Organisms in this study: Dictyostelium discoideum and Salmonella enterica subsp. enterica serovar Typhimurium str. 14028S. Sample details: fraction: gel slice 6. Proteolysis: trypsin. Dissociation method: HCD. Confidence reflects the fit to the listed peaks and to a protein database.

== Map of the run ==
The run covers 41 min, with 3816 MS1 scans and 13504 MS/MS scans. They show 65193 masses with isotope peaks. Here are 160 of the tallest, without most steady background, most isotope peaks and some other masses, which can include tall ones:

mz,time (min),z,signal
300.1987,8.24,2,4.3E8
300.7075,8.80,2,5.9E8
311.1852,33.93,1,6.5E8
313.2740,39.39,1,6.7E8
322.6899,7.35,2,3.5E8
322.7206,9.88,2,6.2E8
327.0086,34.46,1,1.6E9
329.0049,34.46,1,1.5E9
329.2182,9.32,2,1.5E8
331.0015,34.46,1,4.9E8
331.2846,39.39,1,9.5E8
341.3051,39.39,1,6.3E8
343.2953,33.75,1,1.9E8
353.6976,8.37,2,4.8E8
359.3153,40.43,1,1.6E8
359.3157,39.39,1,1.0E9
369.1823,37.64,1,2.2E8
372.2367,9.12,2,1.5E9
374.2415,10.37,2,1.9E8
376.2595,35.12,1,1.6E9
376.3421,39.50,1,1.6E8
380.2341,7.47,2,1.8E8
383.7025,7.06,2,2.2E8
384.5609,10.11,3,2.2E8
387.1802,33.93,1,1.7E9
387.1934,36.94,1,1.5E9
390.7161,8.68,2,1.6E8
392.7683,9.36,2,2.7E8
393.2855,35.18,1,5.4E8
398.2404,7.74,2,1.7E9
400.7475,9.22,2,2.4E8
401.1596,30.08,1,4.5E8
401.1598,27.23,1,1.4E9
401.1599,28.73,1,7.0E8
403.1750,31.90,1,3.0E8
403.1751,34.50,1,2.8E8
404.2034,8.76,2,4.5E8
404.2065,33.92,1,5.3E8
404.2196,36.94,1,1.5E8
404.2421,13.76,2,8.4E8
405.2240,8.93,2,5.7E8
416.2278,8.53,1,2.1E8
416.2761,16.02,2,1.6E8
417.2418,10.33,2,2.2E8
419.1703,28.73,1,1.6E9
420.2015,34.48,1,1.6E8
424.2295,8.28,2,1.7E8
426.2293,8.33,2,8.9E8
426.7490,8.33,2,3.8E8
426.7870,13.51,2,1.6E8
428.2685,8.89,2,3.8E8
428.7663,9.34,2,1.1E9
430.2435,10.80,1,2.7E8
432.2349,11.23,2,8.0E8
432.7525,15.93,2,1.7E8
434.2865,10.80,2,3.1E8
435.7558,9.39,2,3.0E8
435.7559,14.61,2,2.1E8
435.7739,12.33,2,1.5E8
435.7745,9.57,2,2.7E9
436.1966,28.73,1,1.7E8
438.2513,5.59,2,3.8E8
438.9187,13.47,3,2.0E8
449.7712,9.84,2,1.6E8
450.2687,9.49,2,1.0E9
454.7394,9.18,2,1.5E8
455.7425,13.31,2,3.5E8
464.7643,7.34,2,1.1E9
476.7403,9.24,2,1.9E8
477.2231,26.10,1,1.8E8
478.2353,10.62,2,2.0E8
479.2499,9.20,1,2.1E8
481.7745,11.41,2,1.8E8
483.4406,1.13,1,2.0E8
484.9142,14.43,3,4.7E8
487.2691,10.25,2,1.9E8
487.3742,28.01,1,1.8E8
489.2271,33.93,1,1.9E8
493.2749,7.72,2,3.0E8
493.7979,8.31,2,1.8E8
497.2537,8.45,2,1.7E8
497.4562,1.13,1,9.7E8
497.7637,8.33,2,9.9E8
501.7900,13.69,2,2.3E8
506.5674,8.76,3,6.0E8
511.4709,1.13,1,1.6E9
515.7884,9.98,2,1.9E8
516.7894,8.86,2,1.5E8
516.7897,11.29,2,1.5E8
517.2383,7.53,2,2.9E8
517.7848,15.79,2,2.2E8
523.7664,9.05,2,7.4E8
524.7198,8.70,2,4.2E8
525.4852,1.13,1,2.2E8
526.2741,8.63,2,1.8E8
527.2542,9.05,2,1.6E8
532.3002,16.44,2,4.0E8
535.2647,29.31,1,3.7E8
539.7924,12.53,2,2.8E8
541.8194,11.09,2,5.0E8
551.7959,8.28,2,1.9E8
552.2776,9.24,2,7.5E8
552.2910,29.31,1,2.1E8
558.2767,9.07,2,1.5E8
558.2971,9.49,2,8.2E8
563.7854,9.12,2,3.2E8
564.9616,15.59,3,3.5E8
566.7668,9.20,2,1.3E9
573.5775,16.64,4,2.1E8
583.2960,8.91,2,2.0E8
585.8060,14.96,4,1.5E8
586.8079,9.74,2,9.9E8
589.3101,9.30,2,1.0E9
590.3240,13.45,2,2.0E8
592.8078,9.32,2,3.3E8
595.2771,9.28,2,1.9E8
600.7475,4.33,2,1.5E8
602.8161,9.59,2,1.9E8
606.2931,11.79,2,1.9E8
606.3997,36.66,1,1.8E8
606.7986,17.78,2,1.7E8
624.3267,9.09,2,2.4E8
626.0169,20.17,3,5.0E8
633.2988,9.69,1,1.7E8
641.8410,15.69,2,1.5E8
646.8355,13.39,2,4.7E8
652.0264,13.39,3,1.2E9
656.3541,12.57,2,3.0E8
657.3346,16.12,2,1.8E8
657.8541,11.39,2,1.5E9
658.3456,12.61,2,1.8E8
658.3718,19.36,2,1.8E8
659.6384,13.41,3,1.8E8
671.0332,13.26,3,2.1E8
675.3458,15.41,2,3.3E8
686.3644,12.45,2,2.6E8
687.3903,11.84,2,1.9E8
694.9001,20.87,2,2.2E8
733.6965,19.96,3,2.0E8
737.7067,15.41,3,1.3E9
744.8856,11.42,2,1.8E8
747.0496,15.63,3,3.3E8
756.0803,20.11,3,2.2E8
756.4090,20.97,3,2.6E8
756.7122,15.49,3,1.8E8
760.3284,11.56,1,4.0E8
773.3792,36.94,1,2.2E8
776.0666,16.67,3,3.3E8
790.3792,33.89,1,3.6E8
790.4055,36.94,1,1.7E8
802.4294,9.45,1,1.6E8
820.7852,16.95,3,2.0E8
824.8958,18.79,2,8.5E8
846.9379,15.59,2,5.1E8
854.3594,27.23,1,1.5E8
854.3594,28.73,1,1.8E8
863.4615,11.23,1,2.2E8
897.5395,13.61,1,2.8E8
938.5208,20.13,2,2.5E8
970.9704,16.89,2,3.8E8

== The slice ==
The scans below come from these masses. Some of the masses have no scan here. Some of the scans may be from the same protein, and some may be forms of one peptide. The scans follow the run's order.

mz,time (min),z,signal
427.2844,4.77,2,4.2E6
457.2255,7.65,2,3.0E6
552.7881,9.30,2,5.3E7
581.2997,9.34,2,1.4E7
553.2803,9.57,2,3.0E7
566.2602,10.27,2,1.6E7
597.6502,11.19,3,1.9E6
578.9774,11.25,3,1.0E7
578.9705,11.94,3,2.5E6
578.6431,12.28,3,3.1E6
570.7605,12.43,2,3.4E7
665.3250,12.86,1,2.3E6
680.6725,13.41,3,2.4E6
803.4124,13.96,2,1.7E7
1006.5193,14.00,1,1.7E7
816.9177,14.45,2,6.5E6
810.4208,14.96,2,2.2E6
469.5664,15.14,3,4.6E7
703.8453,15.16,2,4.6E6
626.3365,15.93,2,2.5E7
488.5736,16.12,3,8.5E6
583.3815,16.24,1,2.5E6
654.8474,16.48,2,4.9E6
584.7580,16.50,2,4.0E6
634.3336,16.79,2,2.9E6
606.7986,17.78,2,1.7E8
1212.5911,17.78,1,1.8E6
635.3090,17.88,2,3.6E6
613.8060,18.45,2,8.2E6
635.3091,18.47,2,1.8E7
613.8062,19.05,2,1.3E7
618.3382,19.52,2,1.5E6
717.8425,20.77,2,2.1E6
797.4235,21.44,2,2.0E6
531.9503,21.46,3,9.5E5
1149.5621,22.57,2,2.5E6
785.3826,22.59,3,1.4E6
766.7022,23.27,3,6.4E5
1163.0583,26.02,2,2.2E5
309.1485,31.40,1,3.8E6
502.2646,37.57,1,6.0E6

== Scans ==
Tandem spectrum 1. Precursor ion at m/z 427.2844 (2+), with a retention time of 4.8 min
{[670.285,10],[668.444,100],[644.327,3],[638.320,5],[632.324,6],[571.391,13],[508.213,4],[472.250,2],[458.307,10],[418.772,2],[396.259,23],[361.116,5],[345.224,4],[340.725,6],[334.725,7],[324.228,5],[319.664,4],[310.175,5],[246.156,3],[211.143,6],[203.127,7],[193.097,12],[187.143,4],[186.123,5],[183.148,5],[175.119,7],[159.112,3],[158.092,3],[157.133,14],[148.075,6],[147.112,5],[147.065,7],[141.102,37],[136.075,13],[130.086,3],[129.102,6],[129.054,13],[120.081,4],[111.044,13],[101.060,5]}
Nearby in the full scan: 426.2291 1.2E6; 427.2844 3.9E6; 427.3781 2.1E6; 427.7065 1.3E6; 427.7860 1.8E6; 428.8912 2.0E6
Peptide candidates:
- [+57.0215]-KPIIIGR - likely
- K[+57.0215]PIIIGR - long shot
Source protein: Isocitrate dehydrogenase [NADP], mitochondrial (idhM, Q75JR2) (or a close relative)
Marked peaks under the best match:
668.444	y6+
396.259	b3+
571.391	y5+
458.307	y4+
334.725	y6++
175.119	y1+
211.143	int PI
324.228	int PII
186.123	b1+
183.148	int PI-CO
345.224	y3+
158.092	y1-NH3+
418.772	precursor-NH3++

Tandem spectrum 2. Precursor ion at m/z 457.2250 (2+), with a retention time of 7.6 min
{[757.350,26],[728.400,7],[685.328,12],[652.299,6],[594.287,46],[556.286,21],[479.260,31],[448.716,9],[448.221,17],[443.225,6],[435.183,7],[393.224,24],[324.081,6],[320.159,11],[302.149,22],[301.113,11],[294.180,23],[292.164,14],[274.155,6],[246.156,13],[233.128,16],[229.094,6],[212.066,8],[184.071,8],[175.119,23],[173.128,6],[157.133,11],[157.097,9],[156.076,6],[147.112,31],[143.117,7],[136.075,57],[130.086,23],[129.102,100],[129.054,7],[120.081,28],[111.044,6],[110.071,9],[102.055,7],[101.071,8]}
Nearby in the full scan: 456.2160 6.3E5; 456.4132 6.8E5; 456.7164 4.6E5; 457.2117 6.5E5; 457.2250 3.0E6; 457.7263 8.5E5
Peptide candidates:
- [+27.9949]-KYDGQFK - very likely
Source protein: Isocitrate dehydrogenase [NADP], mitochondrial (idhM, Q75JR2)
Marked peaks:
129.102	a1+
136.075	imm. Y
594.287	y5+
479.260	y4+
147.112	y1+
120.081	imm. F
757.350	y6+
130.086	y1-NH3+
294.180	y2+
302.149	b2-H2O+
448.221	precursor-H2O++
292.164	a2+
320.159	b2+
301.113	int DGQ
157.097	b1+
101.071	imm. Q
435.183	b3+

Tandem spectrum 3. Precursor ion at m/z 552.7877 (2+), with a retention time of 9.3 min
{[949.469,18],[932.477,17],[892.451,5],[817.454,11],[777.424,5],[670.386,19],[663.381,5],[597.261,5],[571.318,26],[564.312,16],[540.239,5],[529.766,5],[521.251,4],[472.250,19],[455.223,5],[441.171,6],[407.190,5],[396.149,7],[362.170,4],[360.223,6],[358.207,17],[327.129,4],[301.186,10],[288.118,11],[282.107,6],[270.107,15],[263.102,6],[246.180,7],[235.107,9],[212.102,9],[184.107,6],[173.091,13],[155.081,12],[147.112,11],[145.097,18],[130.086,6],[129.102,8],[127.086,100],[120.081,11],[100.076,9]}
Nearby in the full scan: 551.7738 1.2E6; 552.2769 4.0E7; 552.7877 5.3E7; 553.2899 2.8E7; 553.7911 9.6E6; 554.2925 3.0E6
Peptide candidates:
- ATDFVVNGPGK - near certain
Source protein: Isocitrate dehydrogenase [NADP], mitochondrial (idhM, Q75JR2)
Marked peaks:
571.318	y6+
472.250	y5+
670.386	y7+
145.097	a2+
932.477	y9+
358.207	y4+
270.107	b3-H2O+
173.091	b2+
155.081	b2-H2O+
120.081	imm. F
817.454	y8+
147.112	y1+
288.118	b3+
301.186	y3+
212.102	int GPG
235.107	int DF-CO
129.102	y1-H2O+
263.102	int DF
130.086	y1-NH3+
455.223	y5-NH3+
362.170	int DFV

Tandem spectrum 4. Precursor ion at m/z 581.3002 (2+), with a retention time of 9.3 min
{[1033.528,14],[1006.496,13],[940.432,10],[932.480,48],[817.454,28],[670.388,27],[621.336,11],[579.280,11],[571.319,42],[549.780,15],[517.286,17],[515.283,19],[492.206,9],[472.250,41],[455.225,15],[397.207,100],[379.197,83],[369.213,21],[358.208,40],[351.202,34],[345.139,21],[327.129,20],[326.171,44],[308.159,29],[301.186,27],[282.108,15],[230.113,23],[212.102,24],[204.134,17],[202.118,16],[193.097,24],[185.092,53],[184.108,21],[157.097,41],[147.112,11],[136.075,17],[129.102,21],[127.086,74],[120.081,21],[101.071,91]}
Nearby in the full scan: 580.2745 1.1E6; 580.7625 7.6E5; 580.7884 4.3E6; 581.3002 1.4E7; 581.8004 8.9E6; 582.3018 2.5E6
Relative to scan 3, the neutral mass is about 57.03 Da heavier. Shared peaks include scan 3's y1+, y3+, y4+, y5+, y6+, y7+, y8+ and y9+. Shifted by that mass: scan 3's b2+ to 230.113, b3+ to 345.139.
Peptide candidates:
- [+57.0215]-ATDFVVNGPGK - likely
Source protein: Isocitrate dehydrogenase [NADP], mitochondrial (idhM, Q75JR2), if the peptide is right
Marked peaks:
101.071	a1+
932.480	y9+
571.319	y6+
472.250	y5+
358.208	y4+
817.454	y8+
301.186	y3+
670.388	y7+
212.102	b2-H2O+
230.113	b2+
345.139	b3+
120.081	imm. F
129.102	y1-H2O+
327.129	b3-H2O+
204.134	y2+
202.118	a2+
455.225	y5-NH3+
1033.528	y10+
147.112	y1+
492.206	b4+

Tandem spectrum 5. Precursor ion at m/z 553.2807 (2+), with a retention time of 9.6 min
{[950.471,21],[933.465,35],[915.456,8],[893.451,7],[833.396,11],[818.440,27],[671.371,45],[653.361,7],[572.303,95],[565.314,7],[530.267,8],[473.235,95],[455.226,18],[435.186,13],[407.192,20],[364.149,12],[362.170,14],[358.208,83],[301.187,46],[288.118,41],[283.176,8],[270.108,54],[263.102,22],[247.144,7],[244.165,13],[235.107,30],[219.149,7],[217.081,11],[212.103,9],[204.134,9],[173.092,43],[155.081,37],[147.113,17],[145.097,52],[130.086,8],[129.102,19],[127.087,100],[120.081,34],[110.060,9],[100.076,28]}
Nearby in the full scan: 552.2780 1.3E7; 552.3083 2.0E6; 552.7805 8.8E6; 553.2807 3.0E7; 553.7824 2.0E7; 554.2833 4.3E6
Against scan 3, the neutral mass is about 0.99 Da heavier. Recurring here: scan 3's b2+, b3+, y1+, y3+ and y4+. Shifted by that mass: that scan's y5+ to 473.235, y6+ to 572.303, y7+ to 671.371, y8+ to 818.440, y9+ to 933.465.
Peptide candidates:
- ATDFVVN[+0.9840]GPGK - near certain
Source protein: Isocitrate dehydrogenase [NADP], mitochondrial (idhM, Q75JR2)
Marked peaks:
473.235	y5+
572.303	y6+
358.208	y4+
270.108	b3-H2O+
145.097	a2+
301.187	y3+
671.371	y7+
173.092	b2+
288.118	b3+
155.081	b2-H2O+
933.465	y9+
120.081	imm. F
235.107	int DF-CO
818.440	y8+
263.102	int DF
407.192	a4+
129.102	y1-H2O+
147.113	y1+
362.170	int DFV
435.186	b4+
364.149	int TDF
217.081	int TD
212.103	int GPG
204.134	y2+
915.456	y9-H2O+
283.176	y3-H2O+
130.086	y1-NH3+
219.149	int FV-CO
247.144	int FV

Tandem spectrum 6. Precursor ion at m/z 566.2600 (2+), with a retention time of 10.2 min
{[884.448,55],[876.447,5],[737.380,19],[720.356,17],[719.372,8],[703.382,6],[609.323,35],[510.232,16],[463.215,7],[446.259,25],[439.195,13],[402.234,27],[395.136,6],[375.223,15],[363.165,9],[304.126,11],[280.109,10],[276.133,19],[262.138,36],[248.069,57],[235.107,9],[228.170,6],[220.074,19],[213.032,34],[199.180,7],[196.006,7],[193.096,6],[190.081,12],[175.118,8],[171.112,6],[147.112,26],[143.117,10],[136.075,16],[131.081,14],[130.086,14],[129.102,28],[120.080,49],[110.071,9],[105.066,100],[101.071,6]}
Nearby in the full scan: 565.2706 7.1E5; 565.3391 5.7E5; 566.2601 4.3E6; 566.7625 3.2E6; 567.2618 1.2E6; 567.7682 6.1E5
Peptide candidates:
- SC[+57.0215]FQYAIDK - near certain
Source protein: Isocitrate dehydrogenase [NADP], mitochondrial (idhM, Q75JR2)
Marked peaks:
248.069	b2+
884.448	y7+
120.080	imm. F
262.138	y2+
609.323	y5+
129.102	y1-H2O+
147.112	y1+
446.259	y4+
276.133	int FQ
220.074	a2+
737.380	y6+
720.356	y6-NH3+
136.075	imm. Y
510.232	int FQYA
375.223	y3+
130.086	y1-NH3+
439.195	int FQY
363.165	int QYA
235.107	int YA
719.372	y6-H2O+
463.215	int YAID
395.136	b3+
101.071	imm. Q

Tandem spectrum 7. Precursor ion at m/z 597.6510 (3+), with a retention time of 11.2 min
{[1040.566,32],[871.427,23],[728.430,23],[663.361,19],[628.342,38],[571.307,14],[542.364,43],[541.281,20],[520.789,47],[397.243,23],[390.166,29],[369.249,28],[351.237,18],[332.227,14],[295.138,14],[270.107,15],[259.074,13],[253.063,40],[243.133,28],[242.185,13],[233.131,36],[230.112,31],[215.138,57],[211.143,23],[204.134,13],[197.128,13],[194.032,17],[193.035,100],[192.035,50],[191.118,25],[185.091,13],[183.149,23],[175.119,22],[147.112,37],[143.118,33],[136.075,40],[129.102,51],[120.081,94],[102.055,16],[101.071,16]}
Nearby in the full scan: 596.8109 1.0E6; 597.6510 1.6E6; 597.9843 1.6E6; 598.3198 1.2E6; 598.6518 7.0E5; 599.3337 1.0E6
Peptide candidates:
- LEM[+15.9949]IFTPSQGEPIK[+57.0215]K - likely
Source protein: Isocitrate dehydrogenase [NADP], mitochondrial (idhM, Q75JR2), if the peptide is right
Marked peaks:
120.081	imm. F
215.138	a2+
129.102	y1-H2O+
520.789	y9++
542.364	y4+
147.112	y1+
1040.566	y9+
390.166	b3+
243.133	b2+
728.430	y6+
101.071	imm. Q
102.055	imm. E
332.227	y2+
571.307	y10++

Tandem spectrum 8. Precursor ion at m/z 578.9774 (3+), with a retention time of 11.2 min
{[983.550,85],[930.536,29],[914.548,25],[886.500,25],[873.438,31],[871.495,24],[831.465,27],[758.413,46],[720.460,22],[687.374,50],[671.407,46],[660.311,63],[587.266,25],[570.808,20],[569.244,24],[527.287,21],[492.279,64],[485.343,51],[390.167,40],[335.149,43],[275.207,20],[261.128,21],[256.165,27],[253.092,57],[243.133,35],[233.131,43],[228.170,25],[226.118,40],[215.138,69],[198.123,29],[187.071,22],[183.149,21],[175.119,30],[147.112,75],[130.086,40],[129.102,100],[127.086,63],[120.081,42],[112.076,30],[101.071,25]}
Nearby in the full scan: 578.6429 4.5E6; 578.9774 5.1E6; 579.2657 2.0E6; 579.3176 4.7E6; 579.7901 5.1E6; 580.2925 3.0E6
Peptide candidates:
- LEM[+15.9949]IFTPSQGEPIKK via the M+1 peak - near certain
Source protein: Isocitrate dehydrogenase [NADP], mitochondrial (idhM, Q75JR2)
Marked peaks:
129.102	y1-H2O+
983.550	y9+
147.112	y1+
215.138	a2+
492.279	y9++
485.343	y4+
687.374	b6-CH4SO+
671.407	y6+
120.081	imm. F
130.086	y1-NH3+
390.167	b3+
243.133	b2+
886.500	y8+
101.071	imm. Q
275.207	y2+

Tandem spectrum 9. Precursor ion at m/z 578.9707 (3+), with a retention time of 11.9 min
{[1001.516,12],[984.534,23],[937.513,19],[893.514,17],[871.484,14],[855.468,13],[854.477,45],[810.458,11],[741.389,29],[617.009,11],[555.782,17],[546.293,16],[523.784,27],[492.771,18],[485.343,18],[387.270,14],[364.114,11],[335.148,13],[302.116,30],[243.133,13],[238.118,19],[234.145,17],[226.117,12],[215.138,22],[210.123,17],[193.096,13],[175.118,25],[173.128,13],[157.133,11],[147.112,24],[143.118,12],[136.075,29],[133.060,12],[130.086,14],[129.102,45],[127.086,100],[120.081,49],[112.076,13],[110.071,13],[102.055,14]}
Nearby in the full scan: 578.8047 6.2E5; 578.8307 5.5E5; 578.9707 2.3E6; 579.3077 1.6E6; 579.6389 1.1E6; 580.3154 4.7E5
Peptide candidates:
- LEM[+15.9949]IFTPSQ[+0.9840]GEPIKK - toss-up
Source protein: Isocitrate dehydrogenase [NADP], mitochondrial (idhM, Q75JR2), if the peptide is right
Marked peaks:
120.081	imm. F
129.102	y1-H2O+
147.112	y1+
984.534	y9+
215.138	a2+
485.343	y4+
492.771	y9++
130.086	y1-NH3+
102.055	imm. E
243.133	b2+

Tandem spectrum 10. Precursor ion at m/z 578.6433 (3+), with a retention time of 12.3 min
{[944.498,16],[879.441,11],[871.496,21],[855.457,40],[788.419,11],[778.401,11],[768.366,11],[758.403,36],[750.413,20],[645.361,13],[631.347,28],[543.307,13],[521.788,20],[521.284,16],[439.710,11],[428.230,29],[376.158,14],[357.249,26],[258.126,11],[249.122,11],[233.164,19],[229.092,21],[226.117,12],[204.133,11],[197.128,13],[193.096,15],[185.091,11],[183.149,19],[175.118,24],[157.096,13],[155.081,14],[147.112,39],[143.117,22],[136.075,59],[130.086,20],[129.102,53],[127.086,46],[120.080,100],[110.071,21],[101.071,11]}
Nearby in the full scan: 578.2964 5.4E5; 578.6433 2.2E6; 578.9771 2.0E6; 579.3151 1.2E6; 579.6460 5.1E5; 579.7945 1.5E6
Peptide candidates:
- KLEM[+15.9949]IFTPSQGEPIK - very likely
Source protein: Isocitrate dehydrogenase [NADP], mitochondrial (idhM, Q75JR2)
Marked peaks:
120.080	imm. F
129.102	y1-H2O+
855.457	y8+
147.112	y1+
758.403	y7+
428.230	y8++
631.347	b5+
357.249	y3+
130.086	y1-NH3+
543.307	y5+
101.071	imm. Q

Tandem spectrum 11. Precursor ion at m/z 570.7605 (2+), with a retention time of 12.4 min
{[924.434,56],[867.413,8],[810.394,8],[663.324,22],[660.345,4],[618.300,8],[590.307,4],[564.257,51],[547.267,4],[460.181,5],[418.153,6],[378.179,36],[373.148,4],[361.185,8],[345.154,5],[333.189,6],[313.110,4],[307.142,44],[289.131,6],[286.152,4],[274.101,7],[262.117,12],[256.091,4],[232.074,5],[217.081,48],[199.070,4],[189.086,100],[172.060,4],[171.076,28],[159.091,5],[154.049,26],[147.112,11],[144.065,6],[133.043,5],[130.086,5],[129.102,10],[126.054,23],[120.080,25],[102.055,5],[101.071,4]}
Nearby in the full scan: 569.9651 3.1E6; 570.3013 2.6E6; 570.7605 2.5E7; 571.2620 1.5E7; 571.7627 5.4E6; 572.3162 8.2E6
Peptide candidates:
- SEGGFVWAC[+57.0215]K - near certain
Source protein: Isocitrate dehydrogenase [NADP], mitochondrial (idhM, Q75JR2) (or a close relative)
Marked peaks:
189.086	a2+
924.434	y8+
564.257	y4+
217.081	b2+
307.142	y2+
378.179	y3+
120.080	imm. F
663.324	y5+
262.117	int GGF
147.112	y1+
129.102	y1-H2O+
361.185	int GGFV
810.394	y6+
867.413	y7+
274.101	b3+
418.153	int WAC[+57.0215]
289.131	y2-H2O+
133.043	imm. C(cam)
130.086	y1-NH3+
232.074	int AC[+57.0215]
102.055	imm. E
460.181	b5-H2O+
159.091	imm. W
286.152	int VW
199.070	b2-H2O+
313.110	b4-H2O+
256.091	b3-H2O+

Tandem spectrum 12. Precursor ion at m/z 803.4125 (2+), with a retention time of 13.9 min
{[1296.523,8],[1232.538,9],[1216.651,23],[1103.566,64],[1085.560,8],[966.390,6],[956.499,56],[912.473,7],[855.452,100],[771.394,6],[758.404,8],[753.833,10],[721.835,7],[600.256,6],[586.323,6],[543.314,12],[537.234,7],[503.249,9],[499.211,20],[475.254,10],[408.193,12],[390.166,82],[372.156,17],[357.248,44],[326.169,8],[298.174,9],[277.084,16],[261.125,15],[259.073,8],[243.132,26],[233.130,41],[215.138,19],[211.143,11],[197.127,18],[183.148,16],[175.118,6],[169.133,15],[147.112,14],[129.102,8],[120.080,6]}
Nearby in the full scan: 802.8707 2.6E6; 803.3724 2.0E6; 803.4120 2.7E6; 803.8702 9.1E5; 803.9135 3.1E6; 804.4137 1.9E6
Against scan 10, this peptide measures about 128.10 Da lighter. The peaks in common include scan 10's y1+, y3+, y5+, y7+ and y8+. Moved by the same mass: scan 10's b5+ to 503.249 (b4+ here).
Peptide candidates:
- LEM[+15.9949]IFTPSQGEPIK - near certain
Source protein: Isocitrate dehydrogenase [NADP], mitochondrial (idhM, Q75JR2)
Marked peaks:
855.452	y8+
390.166	b3+
1103.566	y10+
956.499	y9+
357.248	y3+
233.130	int M[+15.9949]I-CO
243.132	b2+
1216.651	y11+
499.211	int PSQGE
215.138	a2+
372.156	b3-H2O+
183.148	int PI-CO
277.084	int EM[+15.9949]
261.125	int M[+15.9949]I
147.112	y1+
543.314	y5+
408.193	int M[+15.9949]IF
211.143	int PI
475.254	a4+
1232.538	b11-NH3+
503.249	b4+
758.404	y7+
326.169	b3-CH4SO+
259.073	int EM[+15.9949]-H2O
1085.560	y10-H2O+
129.102	y1-H2O+
537.234	int EM[+15.9949]IF
586.323	b5-CH4SO+
120.080	imm. F

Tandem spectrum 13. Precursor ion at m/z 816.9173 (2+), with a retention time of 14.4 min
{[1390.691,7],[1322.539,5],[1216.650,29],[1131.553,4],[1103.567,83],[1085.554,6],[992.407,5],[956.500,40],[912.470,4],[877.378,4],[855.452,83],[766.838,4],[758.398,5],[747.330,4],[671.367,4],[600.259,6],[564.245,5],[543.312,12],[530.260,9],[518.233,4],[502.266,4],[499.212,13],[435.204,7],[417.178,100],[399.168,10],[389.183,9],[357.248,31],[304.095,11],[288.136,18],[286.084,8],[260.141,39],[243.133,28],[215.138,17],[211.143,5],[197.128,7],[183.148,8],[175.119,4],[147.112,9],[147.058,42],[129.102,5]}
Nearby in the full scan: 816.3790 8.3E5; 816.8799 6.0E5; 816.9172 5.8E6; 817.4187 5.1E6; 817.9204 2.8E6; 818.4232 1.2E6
Peptide candidates: none found

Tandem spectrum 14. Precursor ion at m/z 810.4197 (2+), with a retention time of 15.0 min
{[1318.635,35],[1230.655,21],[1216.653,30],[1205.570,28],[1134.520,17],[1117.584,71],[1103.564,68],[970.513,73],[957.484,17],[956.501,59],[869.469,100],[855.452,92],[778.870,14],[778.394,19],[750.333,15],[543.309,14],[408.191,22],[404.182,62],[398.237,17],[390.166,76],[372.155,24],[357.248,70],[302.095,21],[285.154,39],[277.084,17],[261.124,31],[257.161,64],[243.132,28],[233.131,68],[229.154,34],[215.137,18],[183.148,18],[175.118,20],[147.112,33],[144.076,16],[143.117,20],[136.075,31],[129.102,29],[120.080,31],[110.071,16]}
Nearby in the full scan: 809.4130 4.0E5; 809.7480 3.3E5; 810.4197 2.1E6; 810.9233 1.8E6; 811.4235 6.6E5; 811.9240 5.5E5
Peptide candidates: unassigned

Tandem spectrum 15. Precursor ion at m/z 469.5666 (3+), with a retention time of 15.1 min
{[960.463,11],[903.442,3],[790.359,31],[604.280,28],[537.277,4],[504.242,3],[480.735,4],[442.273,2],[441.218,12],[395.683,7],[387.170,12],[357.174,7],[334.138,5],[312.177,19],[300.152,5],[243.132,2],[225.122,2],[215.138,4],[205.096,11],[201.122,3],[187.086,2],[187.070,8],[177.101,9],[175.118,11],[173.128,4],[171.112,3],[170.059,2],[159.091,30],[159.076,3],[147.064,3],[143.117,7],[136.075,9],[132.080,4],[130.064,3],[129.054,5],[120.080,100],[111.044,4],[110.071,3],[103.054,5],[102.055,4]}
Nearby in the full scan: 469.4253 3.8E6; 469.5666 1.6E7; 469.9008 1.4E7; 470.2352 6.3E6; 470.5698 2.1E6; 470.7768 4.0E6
Peptide candidates:
- FGELGIWYEHR - near certain
Source protein: Isocitrate dehydrogenase [NADP], mitochondrial (idhM, Q75JR2)
Marked peaks:
120.080	imm. F
790.359	y5+
159.091	imm. W
604.280	y4+
312.177	y2+
387.170	y5-NH3++
441.218	y3+
175.118	y1+
960.463	y7+
205.096	b2+
177.101	a2+
136.075	imm. Y
187.070	int GE
143.117	int LG-CO
395.683	y5++
357.174	int GELG
334.138	b3+
300.152	int GEL
480.735	y7++
537.277	y8++
215.138	int EL-CO
102.055	imm. E
903.442	y6+
159.076	int GE-CO
110.071	imm. H
171.112	int LG
504.242	b5+
187.086	b2-H2O+
225.122	int EL-H2O
243.132	int EL

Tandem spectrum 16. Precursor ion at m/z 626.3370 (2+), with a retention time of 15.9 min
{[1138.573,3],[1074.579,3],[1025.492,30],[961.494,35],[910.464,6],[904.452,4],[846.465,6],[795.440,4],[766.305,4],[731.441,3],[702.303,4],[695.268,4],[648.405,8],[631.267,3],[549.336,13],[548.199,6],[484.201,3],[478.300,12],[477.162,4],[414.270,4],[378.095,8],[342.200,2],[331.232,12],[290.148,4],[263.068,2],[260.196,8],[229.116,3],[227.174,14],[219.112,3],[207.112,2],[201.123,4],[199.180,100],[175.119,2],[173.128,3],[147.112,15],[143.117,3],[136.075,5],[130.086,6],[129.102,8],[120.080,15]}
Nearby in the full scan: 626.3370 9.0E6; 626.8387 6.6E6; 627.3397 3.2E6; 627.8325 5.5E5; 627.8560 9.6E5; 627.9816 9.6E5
Peptide candidates:
- LIDDM[+15.9949]VAFALK - near certain
Source protein: Isocitrate dehydrogenase [NADP], mitochondrial (idhM, Q75JR2)
Marked peaks:
199.180	a2+
961.494	y9-CH4SO+
1025.492	y9+
147.112	y1+
120.080	imm. F
227.174	b2+
549.336	y5+
478.300	y4+
331.232	y3+
648.405	y6+
129.102	y1-H2O+
378.095	int DDM[+15.9949]
260.196	y2+
910.464	y8+
846.465	y8-CH4SO+
130.086	y1-NH3+
795.440	y7+
201.123	int ID-CO
477.162	int DDM[+15.9949]V
290.148	int AFA
731.441	y7-CH4SO+
1138.573	y10+
1074.579	y10-CH4SO+
219.112	int AF
229.116	int ID
342.200	b3+
263.068	int DM[+15.9949]

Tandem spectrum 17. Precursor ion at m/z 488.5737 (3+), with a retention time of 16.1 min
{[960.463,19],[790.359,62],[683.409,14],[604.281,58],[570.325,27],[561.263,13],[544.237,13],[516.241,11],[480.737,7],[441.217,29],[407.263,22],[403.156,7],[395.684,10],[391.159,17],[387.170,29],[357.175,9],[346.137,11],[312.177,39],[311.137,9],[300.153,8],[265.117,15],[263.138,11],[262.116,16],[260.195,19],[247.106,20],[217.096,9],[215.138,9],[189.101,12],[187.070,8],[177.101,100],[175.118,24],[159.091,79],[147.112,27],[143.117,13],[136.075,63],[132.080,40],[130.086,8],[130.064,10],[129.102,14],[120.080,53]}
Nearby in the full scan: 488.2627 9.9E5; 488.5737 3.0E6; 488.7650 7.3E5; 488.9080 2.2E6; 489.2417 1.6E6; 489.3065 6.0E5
Compared with scan 15, this peptide measures about 57.02 Da heavier. Recurring here: scan 15's y1+, y2+, y3+, y4+, y5+, y5++, y7+ and y7++. Shifted by that mass: scan 15's b2+ to 262.116, b3+ to 391.159, b5+ to 561.263.
Peptide candidates:
- [+57.0215]-FGELGIWYEHR - likely
Source protein: Isocitrate dehydrogenase [NADP], mitochondrial (idhM, Q75JR2), if the peptide is right
Marked peaks:
177.101	a1+
159.091	imm. W
136.075	imm. Y
790.359	y5+
604.281	y4+
120.080	imm. F
312.177	y2+
387.170	y5-NH3++
441.217	y3+
175.118	y1+
960.463	y7+
391.159	b3+
262.116	b2+
561.263	b5+
395.684	y5++
357.175	int GELG
187.070	int GE
300.153	int GEL
480.737	y7++

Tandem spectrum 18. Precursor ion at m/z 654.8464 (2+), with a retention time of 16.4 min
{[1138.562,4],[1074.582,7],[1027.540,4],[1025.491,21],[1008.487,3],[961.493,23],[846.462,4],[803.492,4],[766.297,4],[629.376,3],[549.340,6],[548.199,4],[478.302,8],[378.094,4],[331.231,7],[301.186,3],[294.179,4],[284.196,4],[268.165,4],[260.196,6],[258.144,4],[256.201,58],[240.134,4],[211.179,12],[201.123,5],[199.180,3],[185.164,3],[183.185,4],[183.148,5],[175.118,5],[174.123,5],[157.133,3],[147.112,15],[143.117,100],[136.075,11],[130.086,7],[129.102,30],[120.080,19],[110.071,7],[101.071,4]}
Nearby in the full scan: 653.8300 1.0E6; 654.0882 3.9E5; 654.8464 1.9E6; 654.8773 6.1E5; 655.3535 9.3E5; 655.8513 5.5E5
Against scan 16, this peptide measures about 57.02 Da heavier. Shared peaks include that scan's y1+, y2+, y3+, y4+, y5+, y9+ and y10+. Moved by the same mass: that scan's b2+ to 284.196.
Peptide candidates:
- [+57.0215]-LIDDM[+15.9949]VAFALK - very likely
Source protein: Isocitrate dehydrogenase [NADP], mitochondrial (idhM, Q75JR2)
Marked peaks:
143.117	a1+
256.201	a2+
129.102	y1-H2O+
961.493	y9-CH4SO+
1025.491	y9+
120.080	imm. F
147.112	y1+
478.302	y4+
130.086	y1-NH3+
331.231	y3+
1074.582	y10-CH4SO+
549.340	y5+
260.196	y2+
1138.562	y10+
284.196	b2+
378.094	int DDM[+15.9949]

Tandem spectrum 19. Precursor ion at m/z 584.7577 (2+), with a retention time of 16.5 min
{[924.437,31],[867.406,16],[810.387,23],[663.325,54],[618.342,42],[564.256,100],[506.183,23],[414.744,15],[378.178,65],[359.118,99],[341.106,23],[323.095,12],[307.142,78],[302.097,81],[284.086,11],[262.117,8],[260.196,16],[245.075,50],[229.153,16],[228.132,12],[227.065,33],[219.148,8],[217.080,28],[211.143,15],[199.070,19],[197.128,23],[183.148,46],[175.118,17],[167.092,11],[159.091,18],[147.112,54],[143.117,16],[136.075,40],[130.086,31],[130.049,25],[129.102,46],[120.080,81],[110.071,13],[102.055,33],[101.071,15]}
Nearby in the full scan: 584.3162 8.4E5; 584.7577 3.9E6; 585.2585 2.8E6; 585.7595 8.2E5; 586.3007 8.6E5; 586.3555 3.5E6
Against scan 11, this peptide measures about 27.99 Da heavier. Recurring here: scan 11's y1+, y2+, y3+, y4+, y5+, y6+, y7+ and y8+. Shifted by that mass: scan 11's b2+ to 245.075, b3+ to 302.097.
Peptide candidates:
- [+27.9949]-SEGGFVWAC[+57.0215]K - very likely
Source protein: Isocitrate dehydrogenase [NADP], mitochondrial (idhM, Q75JR2) (or a close relative)
Marked peaks:
564.256	y4+
359.118	b4+
302.097	b3+
120.080	imm. F
307.142	y2+
378.178	y3+
663.325	y5+
147.112	y1+
245.075	b2+
129.102	y1-H2O+
102.055	imm. E
227.065	b2-H2O+
924.437	y8+
130.086	y1-NH3+
217.080	a2+
810.387	y6+
341.106	b4-H2O+
506.183	b5+
159.091	imm. W
867.406	y7+
284.086	b3-H2O+
262.117	int GGF

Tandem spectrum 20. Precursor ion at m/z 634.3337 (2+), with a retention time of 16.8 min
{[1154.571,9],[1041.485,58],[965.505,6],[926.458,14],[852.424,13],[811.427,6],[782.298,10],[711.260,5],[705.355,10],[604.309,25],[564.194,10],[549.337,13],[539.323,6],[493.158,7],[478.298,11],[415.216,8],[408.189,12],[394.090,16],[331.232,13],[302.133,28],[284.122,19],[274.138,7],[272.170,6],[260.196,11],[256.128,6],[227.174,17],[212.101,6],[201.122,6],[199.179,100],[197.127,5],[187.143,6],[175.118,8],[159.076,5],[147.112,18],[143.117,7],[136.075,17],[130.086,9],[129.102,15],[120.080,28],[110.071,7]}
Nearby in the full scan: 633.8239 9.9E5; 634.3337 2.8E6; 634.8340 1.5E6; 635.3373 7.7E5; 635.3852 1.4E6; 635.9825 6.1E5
Relative to scan 16, the neutral mass is about 15.99 Da heavier. Shared peaks include that scan's b2+, y1+, y2+, y3+, y4+ and y5+. Shifted by that mass: scan 16's y7+ to 811.427, y8+ to 926.458, y9+ to 1041.485, y10+ to 1154.571.
Peptide candidates:
- LIDDM[+31.9898]VAFALK - very likely
Source protein: Isocitrate dehydrogenase [NADP], mitochondrial (idhM, Q75JR2)
Marked peaks:
199.179	a2+
1041.485	y9+
120.080	imm. F
147.112	y1+
227.174	b2+
394.090	int DDM[+31.9898]
129.102	y1-H2O+
926.458	y8+
549.337	y5+
331.232	y3+
478.298	y4+
260.196	y2+
130.086	y1-NH3+
1154.571	y10+
493.158	int DDM[+31.9898]V
811.427	y7+

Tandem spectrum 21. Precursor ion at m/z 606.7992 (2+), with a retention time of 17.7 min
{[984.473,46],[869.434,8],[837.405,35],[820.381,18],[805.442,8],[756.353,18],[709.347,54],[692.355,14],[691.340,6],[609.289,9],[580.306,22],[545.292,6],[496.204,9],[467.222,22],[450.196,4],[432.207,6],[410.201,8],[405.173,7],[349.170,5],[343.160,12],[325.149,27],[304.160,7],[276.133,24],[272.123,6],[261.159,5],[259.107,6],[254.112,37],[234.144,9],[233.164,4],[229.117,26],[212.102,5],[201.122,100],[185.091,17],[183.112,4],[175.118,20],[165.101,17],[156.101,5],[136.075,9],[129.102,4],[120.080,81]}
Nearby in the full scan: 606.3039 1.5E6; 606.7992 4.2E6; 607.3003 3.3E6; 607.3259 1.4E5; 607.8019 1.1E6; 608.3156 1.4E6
Peptide candidates:
- DIFQEIYER - near certain
Source protein: Isocitrate dehydrogenase [NADP], mitochondrial (idhM, Q75JR2) (or a close relative)
Marked peaks:
201.122	a2+
120.080	imm. F
709.347	y5+
984.473	y7+
837.405	y6+
229.117	b2+
276.133	int FQ
580.306	y4+
467.222	y3+
175.118	y1+
820.381	y6-NH3+
136.075	imm. Y
410.201	y6-H2O++
405.173	int FQE
304.160	y2+
691.340	y5-H2O+
261.159	int IF
450.196	y3-NH3+
233.164	int IF-CO

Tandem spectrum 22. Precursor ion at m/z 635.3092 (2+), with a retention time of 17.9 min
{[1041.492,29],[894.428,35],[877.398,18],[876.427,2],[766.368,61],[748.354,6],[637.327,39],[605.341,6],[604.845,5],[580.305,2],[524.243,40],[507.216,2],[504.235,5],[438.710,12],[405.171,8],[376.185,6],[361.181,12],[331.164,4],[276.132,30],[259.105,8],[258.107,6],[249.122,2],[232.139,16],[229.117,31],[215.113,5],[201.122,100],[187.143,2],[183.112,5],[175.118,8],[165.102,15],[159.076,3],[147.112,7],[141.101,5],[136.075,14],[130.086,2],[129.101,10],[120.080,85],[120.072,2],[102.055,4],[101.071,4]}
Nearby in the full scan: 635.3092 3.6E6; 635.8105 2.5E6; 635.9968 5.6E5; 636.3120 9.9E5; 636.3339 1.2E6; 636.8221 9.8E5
Peptide candidates:
- DIFQEIYE[+57.0215]R - toss-up
Source protein: Isocitrate dehydrogenase [NADP], mitochondrial (idhM, Q75JR2) (or a close relative), if the peptide is right
Marked peaks:
201.122	a2+
120.080	imm. F
766.368	y5+
524.243	y3+
637.327	y4+
894.428	y6+
229.117	b2+
276.132	int FQ
1041.492	y7+
877.398	y6-NH3+
136.075	imm. Y
438.710	y6-H2O++
361.181	y2+
175.118	y1+
748.354	y5-H2O+
376.185	b3+
258.107	int QE
101.071	imm. Q
102.055	imm. E
507.216	y3-NH3+

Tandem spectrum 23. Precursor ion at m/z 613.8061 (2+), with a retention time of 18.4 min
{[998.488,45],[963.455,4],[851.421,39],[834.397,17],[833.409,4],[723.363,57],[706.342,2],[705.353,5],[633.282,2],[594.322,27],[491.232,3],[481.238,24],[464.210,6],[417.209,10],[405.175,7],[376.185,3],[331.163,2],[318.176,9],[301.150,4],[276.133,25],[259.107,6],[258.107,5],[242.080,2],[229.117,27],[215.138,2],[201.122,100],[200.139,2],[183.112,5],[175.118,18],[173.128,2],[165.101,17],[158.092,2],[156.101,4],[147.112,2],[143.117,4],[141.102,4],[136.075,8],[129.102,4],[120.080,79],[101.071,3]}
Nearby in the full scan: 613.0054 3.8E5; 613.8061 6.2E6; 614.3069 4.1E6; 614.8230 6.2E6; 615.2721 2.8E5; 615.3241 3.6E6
Compared with scan 21, this peptide measures about 14.01 Da heavier. Recurring here: scan 21's b2+ and y1+. Shifted by that mass: that scan's y2+ to 318.176, y3+ to 481.238, y4+ to 594.322, y5+ to 723.363, y6+ to 851.421.
Peptide candidates:
- DIFQEIYE[+14.0157]R - very likely
Source protein: Isocitrate dehydrogenase [NADP], mitochondrial (idhM, Q75JR2) (or a close relative)
Marked peaks:
201.122	a2+
120.080	imm. F
723.363	y5+
998.488	y7+
851.421	y6+
594.322	y4+
229.117	b2+
276.133	int FQ
481.238	y3+
175.118	y1+
834.397	y6-NH3+
417.209	y6-H2O++
318.176	y2+
136.075	imm. Y
405.175	int FQE
464.210	y3-NH3+
705.353	y5-H2O+
258.107	int QE
833.409	y6-H2O+
301.150	y2-NH3+
491.232	y7-NH3++
101.071	imm. Q
376.185	b3+
706.342	y5-NH3+
633.282	b5+
158.092	y1-NH3+

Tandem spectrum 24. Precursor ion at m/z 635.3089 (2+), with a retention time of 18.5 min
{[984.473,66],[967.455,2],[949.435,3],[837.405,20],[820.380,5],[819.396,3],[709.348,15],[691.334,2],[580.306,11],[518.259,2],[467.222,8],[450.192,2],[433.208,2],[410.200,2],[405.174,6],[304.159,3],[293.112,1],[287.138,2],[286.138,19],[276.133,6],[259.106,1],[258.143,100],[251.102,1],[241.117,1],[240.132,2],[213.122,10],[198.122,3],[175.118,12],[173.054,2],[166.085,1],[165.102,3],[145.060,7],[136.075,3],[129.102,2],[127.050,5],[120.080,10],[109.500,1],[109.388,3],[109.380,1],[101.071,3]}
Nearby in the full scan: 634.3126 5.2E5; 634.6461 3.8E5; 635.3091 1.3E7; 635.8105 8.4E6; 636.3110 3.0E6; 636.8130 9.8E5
Compared with scan 21, the neutral mass is about 57.02 Da heavier. The peaks in common include that scan's y1+, y2+, y3+, y4+, y5+, y6+ and y7+. Moved by the same mass: scan 21's b2+ to 286.138.
Peptide candidates:
- [+57.0215]-DIFQEIYER - toss-up
- D[+57.0215]IFQEIYER - long shot
Source protein: Isocitrate dehydrogenase [NADP], mitochondrial (idhM, Q75JR2) (or a close relative)
Marked peaks under the best match:
258.143	a2+
984.473	y7+
837.405	y6+
286.138	b2+
709.348	y5+
175.118	y1+
580.306	y4+
120.080	imm. F
467.222	y3+
145.060	a1+
276.133	int FQ
405.174	int FQE
820.380	y6-NH3+
304.159	y2+
101.071	imm. Q
136.075	imm. Y
819.396	y6-H2O+
450.192	y3-NH3+
410.200	y6-H2O++
691.334	y5-H2O+
518.259	int IFQE
433.208	b3+
967.455	y7-NH3+
173.054	b1+
293.112	int YE

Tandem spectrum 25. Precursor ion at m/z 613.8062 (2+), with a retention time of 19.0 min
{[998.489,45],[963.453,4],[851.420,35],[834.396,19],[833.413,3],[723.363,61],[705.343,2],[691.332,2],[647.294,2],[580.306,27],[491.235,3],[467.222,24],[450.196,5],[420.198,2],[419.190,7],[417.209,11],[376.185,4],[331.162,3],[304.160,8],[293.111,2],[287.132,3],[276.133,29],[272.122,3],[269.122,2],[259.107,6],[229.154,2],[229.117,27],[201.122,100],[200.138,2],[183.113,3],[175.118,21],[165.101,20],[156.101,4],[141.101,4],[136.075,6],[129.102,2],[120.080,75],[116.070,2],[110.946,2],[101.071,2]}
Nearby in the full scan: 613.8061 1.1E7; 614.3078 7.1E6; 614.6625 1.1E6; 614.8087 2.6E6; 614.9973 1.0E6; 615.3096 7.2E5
Same precursor as scan 23. A modification may sit on another residue here, which would move the fragments between the two sites. The peaks in common include scan 23's b2+, b3+, y1+, y5+, y6+ and y7+.
Peptide candidates:
- DIFQE[+14.0157]IYER - very likely
Source protein: Isocitrate dehydrogenase [NADP], mitochondrial (idhM, Q75JR2) (or a close relative)
Marked peaks:
201.122	a2+
120.080	imm. F
723.363	y5+
998.489	y7+
851.420	y6+
276.133	int FQ
229.117	b2+
580.306	y4+
467.222	y3+
175.118	y1+
834.396	y6-NH3+
417.209	y6-H2O++
304.160	y2+
419.190	int FQE[+14.0157]
136.075	imm. Y
450.196	y3-NH3+
376.185	b3+
491.235	y7-NH3++
287.132	y2-NH3+
833.413	y6-H2O+
272.122	int QE[+14.0157]
101.071	imm. Q
293.111	int YE
647.294	b5+

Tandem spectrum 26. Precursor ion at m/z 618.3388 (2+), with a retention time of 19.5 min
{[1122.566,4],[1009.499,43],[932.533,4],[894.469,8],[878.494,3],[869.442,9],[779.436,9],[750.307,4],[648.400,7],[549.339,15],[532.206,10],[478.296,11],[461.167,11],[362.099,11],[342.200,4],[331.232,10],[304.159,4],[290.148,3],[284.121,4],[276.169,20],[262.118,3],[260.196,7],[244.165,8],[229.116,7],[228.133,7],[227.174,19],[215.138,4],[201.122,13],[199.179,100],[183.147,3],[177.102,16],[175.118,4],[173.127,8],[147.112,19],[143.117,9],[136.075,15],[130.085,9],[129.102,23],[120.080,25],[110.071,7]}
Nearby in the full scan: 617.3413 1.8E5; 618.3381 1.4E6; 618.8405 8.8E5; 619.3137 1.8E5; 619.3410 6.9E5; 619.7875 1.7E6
Against scan 16, this peptide measures about 16.00 Da lighter. Shared peaks include scan 16's b2+, b3+, y1+, y2+, y3+, y4+, y5+ and y6+. Moved by the same mass: that scan's y7+ to 779.436, y8+ to 894.469, y9+ to 1009.499, y10+ to 1122.566.
Peptide candidates:
- LIDDMVAFALK - near certain
Source protein: Isocitrate dehydrogenase [NADP], mitochondrial (idhM, Q75JR2)
Marked peaks:
199.179	a2+
1009.499	y9+
120.080	imm. F
129.102	y1-H2O+
227.174	b2+
147.112	y1+
549.339	y5+
201.122	int ID-CO
362.099	int DDM
478.296	y4+
461.167	int DDMV
331.232	y3+
779.436	y7+
130.085	y1-NH3+
894.469	y8+
229.116	int ID
260.196	y2+
648.400	y6+
342.200	b3+
1122.566	y10+
290.148	int AFA

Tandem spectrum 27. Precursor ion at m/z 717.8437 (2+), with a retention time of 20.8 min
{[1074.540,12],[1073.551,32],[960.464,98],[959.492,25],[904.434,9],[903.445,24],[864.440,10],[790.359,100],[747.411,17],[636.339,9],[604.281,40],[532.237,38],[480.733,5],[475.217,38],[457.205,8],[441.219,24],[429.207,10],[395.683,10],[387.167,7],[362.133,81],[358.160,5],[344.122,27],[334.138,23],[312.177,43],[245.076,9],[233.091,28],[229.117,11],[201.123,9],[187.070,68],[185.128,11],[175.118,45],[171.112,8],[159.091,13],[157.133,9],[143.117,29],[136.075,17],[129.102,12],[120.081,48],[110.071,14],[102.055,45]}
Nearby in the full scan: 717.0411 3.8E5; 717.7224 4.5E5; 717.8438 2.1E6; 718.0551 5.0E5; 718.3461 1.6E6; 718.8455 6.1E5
Compared with scan 15, this peptide measures about 27.99 Da heavier. Recurring here: that scan's y2+, y3+, y4+, y5+, y5++, y6+, y7+ and y7++. Shifted by that mass: scan 15's b2+ to 233.091, b3+ to 362.133, b5+ to 532.237.
Peptide candidates:
- [+27.9949]-FGELGIWYEHR - very likely
Source protein: Isocitrate dehydrogenase [NADP], mitochondrial (idhM, Q75JR2)
Marked peaks:
790.359	y5+
960.464	y7+
362.133	b3+
187.070	int GE
120.081	imm. F
175.118	y1+
102.055	imm. E
312.177	y2+
604.281	y4+
532.237	b5+
475.217	b4+
1073.551	y8+
143.117	int LG-CO
233.091	b2+
344.122	b3-H2O+
903.445	y6+
441.219	y3+
334.138	a3+
136.075	imm. Y
110.071	imm. H
159.091	imm. W
395.683	y5++
171.112	int LG
457.205	b4-H2O+
387.167	y5-NH3++
480.733	y7++

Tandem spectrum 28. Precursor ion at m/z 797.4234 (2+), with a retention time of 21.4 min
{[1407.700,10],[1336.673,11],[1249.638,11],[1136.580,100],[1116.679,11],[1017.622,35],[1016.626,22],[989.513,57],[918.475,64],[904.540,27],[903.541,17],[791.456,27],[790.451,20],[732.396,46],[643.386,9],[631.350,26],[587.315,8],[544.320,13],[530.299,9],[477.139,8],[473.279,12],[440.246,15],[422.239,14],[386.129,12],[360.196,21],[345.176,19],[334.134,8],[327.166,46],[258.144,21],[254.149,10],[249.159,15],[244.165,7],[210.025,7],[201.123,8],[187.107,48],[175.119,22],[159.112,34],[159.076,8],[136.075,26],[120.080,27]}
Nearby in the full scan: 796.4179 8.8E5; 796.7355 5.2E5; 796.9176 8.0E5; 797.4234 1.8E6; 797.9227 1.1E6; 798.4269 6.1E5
Peptide candidates:
- SVASIFAWTSALGQR - near certain
Source protein: Isocitrate dehydrogenase [NADP], mitochondrial (idhM, Q75JR2)
Marked peaks:
1136.580	y10+
918.475	y8+
989.513	y9+
187.107	b2+
327.166	b4-H2O+
732.396	y7+
159.112	a2+
120.080	imm. F
631.350	y6+
175.119	y1+
360.196	y3+
258.144	b3+
345.176	b4+
440.246	b5-H2O+
544.320	y5+
473.279	y4+
587.315	b6-H2O+
201.123	int SI
159.076	int AS

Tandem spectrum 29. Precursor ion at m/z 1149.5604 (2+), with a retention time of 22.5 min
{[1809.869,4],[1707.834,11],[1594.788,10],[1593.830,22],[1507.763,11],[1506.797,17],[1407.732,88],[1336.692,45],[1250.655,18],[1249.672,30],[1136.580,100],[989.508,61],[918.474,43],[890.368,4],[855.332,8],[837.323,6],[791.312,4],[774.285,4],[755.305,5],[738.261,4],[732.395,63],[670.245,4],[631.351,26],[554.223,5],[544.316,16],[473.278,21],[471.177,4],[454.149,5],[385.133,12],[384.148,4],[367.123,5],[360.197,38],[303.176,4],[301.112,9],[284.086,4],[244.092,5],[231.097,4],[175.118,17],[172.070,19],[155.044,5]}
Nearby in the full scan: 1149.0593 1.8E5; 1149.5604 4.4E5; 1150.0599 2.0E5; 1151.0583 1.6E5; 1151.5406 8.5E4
Peptide candidates:
- GNETSTNSVASIFAWTSALGQR via the M+1 peak - near certain
Source protein: Isocitrate dehydrogenase [NADP], mitochondrial (idhM, Q75JR2)
Marked peaks:
1136.580	y10+
1407.732	y13+
732.395	y7+
989.508	y9+
1336.692	y12+
918.474	y8+
360.197	y3+
1249.672	y11+
631.351	y6+
1593.830	y15+
473.278	y4+
172.070	b2+
175.118	y1+
1506.797	y14+
544.316	y5+
385.133	b4-NH3+
301.112	b3+
244.092	int NE
155.044	b2-NH3+
384.148	b4-H2O+
471.177	b5-H2O+
774.285	b8-NH3+
231.097	int ET
791.312	b8+
284.086	b3-NH3+
303.176	y2+

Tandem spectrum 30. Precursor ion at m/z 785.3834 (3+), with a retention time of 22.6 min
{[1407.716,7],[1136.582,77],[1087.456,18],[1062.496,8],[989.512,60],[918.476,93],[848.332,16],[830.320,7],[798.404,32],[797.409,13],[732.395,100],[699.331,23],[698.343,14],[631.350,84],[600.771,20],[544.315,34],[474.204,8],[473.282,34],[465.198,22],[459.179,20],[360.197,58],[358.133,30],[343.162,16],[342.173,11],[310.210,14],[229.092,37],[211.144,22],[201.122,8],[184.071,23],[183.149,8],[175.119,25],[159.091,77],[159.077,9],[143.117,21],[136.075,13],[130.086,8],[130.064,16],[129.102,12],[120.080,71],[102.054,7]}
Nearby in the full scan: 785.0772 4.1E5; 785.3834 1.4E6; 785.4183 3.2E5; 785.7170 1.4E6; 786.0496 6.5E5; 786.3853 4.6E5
Compared with scan 28, the neutral mass is about 760.30 Da heavier. Recurring here: scan 28's y3+, y4+, y5+, y6+, y7+, y8+, y9+ and y10+.
Peptide candidates:
- [+57.0215]-GNETSTNSVASIFAWTSALGQR - likely
Source protein: Isocitrate dehydrogenase [NADP], mitochondrial (idhM, Q75JR2), if the peptide is right
Marked peaks:
732.395	y7+
918.476	y8+
631.350	y6+
1136.582	y10+
159.091	imm. W
120.080	imm. F
989.512	y9+
360.197	y3+
229.092	b2+
544.315	y5+
473.282	y4+
358.133	b3+
175.119	y1+
459.179	b4+
1087.456	b11-H2O+
848.332	b8+
797.409	y15++
159.077	int AS
201.122	int SI
1407.716	y13+
830.320	b8-H2O+
102.054	imm. E

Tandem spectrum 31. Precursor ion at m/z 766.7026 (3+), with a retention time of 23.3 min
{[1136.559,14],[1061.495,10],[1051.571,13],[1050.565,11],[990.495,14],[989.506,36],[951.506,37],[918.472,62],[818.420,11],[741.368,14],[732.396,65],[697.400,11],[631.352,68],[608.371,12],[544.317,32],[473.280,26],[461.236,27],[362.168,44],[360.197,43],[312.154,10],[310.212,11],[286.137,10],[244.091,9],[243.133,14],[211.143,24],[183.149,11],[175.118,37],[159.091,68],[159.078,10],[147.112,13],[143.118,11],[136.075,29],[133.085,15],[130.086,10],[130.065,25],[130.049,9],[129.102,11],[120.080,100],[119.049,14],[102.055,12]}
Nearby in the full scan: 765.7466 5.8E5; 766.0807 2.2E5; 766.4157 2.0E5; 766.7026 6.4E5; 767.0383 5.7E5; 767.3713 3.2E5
Peptide candidates:
- GN[+0.9840]ETSTNSVASIFAWTSALGQR - toss-up
- GNETSTN[+0.9840]SVASIFAWTSALGQR - toss-up
Source protein: Isocitrate dehydrogenase [NADP], mitochondrial (idhM, Q75JR2)
Marked peaks under the best match:
120.080	imm. F
159.091	imm. W
631.352	y6+
732.396	y7+
918.472	y8+
360.197	y3+
175.118	y1+
989.506	y9+
544.317	y5+
473.280	y4+
990.495	y19-NH3++
102.055	imm. E

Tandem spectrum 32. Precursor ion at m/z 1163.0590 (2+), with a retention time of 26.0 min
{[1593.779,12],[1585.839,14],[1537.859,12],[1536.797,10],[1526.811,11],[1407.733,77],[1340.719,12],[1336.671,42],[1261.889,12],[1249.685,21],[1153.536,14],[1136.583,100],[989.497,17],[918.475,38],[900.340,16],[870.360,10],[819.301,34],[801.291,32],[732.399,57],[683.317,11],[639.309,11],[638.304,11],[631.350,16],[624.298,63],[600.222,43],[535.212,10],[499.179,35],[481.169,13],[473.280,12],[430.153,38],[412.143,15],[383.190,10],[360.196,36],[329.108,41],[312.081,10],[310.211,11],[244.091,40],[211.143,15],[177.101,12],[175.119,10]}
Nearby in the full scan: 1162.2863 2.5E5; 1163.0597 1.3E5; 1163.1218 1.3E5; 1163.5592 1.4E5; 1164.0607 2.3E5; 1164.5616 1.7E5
Against scan 28, this peptide measures about 731.27 Da heavier. Shared peaks include that scan's y1+, y3+, y4+, y6+, y7+, y8+ and y10+.
Peptide candidates:
- [+27.9949]-GNETSTNSVASIFAWTSALGQR - very likely
Source protein: Isocitrate dehydrogenase [NADP], mitochondrial (idhM, Q75JR2)
Marked peaks:
1136.583	y10+
1407.733	y13+
732.399	y7+
600.222	b6-H2O+
329.108	b3+
244.091	int NE
430.153	b4+
918.475	y8+
360.196	y3+
499.179	b5-H2O+
819.301	b8+
801.291	b8-H2O+
631.350	y6+
412.143	b4-H2O+
473.280	y4+
175.119	y1+
312.081	b3-NH3+

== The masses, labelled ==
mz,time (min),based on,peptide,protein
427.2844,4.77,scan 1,[+57.0215]-KPIIIGR (site uncertain),idhM (or a close relative)
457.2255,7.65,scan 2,[+27.9949]-KYDGQFK,idhM
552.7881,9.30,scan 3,ATDFVVNGPGK,idhM
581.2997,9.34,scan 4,[+57.0215]-ATDFVVNGPGK (uncertain),"idhM, if the peptide is right"
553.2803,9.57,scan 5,ATDFVVN[+0.9840]GPGK,idhM
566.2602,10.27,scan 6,SC[+57.0215]FQYAIDK,idhM
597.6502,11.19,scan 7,LEM[+15.9949]IFTPSQGEPIK[+57.0215]K (uncertain),"idhM, if the peptide is right"
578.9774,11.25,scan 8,LEM[+15.9949]IFTPSQGEPIKK via the M+1 peak,idhM
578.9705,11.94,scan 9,LEM[+15.9949]IFTPSQ[+0.9840]GEPIKK (uncertain),"idhM, if the peptide is right"
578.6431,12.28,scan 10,KLEM[+15.9949]IFTPSQGEPIK,idhM
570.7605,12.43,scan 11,SEGGFVWAC[+57.0215]K,idhM (or a close relative)
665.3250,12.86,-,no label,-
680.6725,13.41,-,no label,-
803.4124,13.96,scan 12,LEM[+15.9949]IFTPSQGEPIK,idhM
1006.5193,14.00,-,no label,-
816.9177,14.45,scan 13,no label,-
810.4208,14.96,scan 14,no label,-
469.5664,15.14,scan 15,FGELGIWYEHR,idhM
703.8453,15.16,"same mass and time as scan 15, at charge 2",FGELGIWYEHR,idhM
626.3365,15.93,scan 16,LIDDM[+15.9949]VAFALK,idhM
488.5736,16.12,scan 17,[+57.0215]-FGELGIWYEHR (uncertain),"idhM, if the peptide is right"
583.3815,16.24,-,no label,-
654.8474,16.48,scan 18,[+57.0215]-LIDDM[+15.9949]VAFALK,idhM
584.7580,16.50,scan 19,[+27.9949]-SEGGFVWAC[+57.0215]K,idhM (or a close relative)
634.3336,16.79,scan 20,LIDDM[+31.9898]VAFALK,idhM
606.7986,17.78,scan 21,DIFQEIYER,idhM (or a close relative)
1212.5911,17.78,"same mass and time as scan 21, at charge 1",DIFQEIYER,idhM (or a close relative)
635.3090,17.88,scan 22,DIFQEIYE[+57.0215]R (only a guess),"idhM (or a close relative), if the peptide is right"
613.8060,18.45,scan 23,DIFQEIYE[+14.0157]R,idhM (or a close relative)
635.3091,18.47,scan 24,[+57.0215]-DIFQEIYER (site uncertain),idhM (or a close relative)
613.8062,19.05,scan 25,DIFQE[+14.0157]IYER,idhM (or a close relative)
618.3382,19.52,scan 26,LIDDMVAFALK,idhM
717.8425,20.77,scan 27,[+27.9949]-FGELGIWYEHR,idhM
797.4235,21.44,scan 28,SVASIFAWTSALGQR,idhM
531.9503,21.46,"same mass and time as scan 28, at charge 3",SVASIFAWTSALGQR,idhM
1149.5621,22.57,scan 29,GNETSTNSVASIFAWTSALGQR via the M+1 peak,idhM
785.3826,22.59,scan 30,[+57.0215]-GNETSTNSVASIFAWTSALGQR (uncertain),"idhM, if the peptide is right"
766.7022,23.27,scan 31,GN[+0.9840]ETSTNSVASIFAWTSALGQR (uncertain),idhM
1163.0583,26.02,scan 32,[+27.9949]-GNETSTNSVASIFAWTSALGQR,idhM
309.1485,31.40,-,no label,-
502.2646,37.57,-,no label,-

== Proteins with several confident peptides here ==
- Scans 1, 2, 3, 5, 6, 8, 10, 11, 12, 15, 16, 18, 19, 20, 21, 23, 24, 25, 26, 27, 28, 29, 31 and 32: 13 peptides of Isocitrate dehydrogenase [NADP], mitochondrial (idhM, Q75JR2). These scans cover residues 149-155, 164-189, 216-224, 239-254, 260-291 and 342-363 of its 428 residues. 3 of the peptides could also come from a close relative. Scans 4, 7, 9, 17, 22 and 30 may belong here too.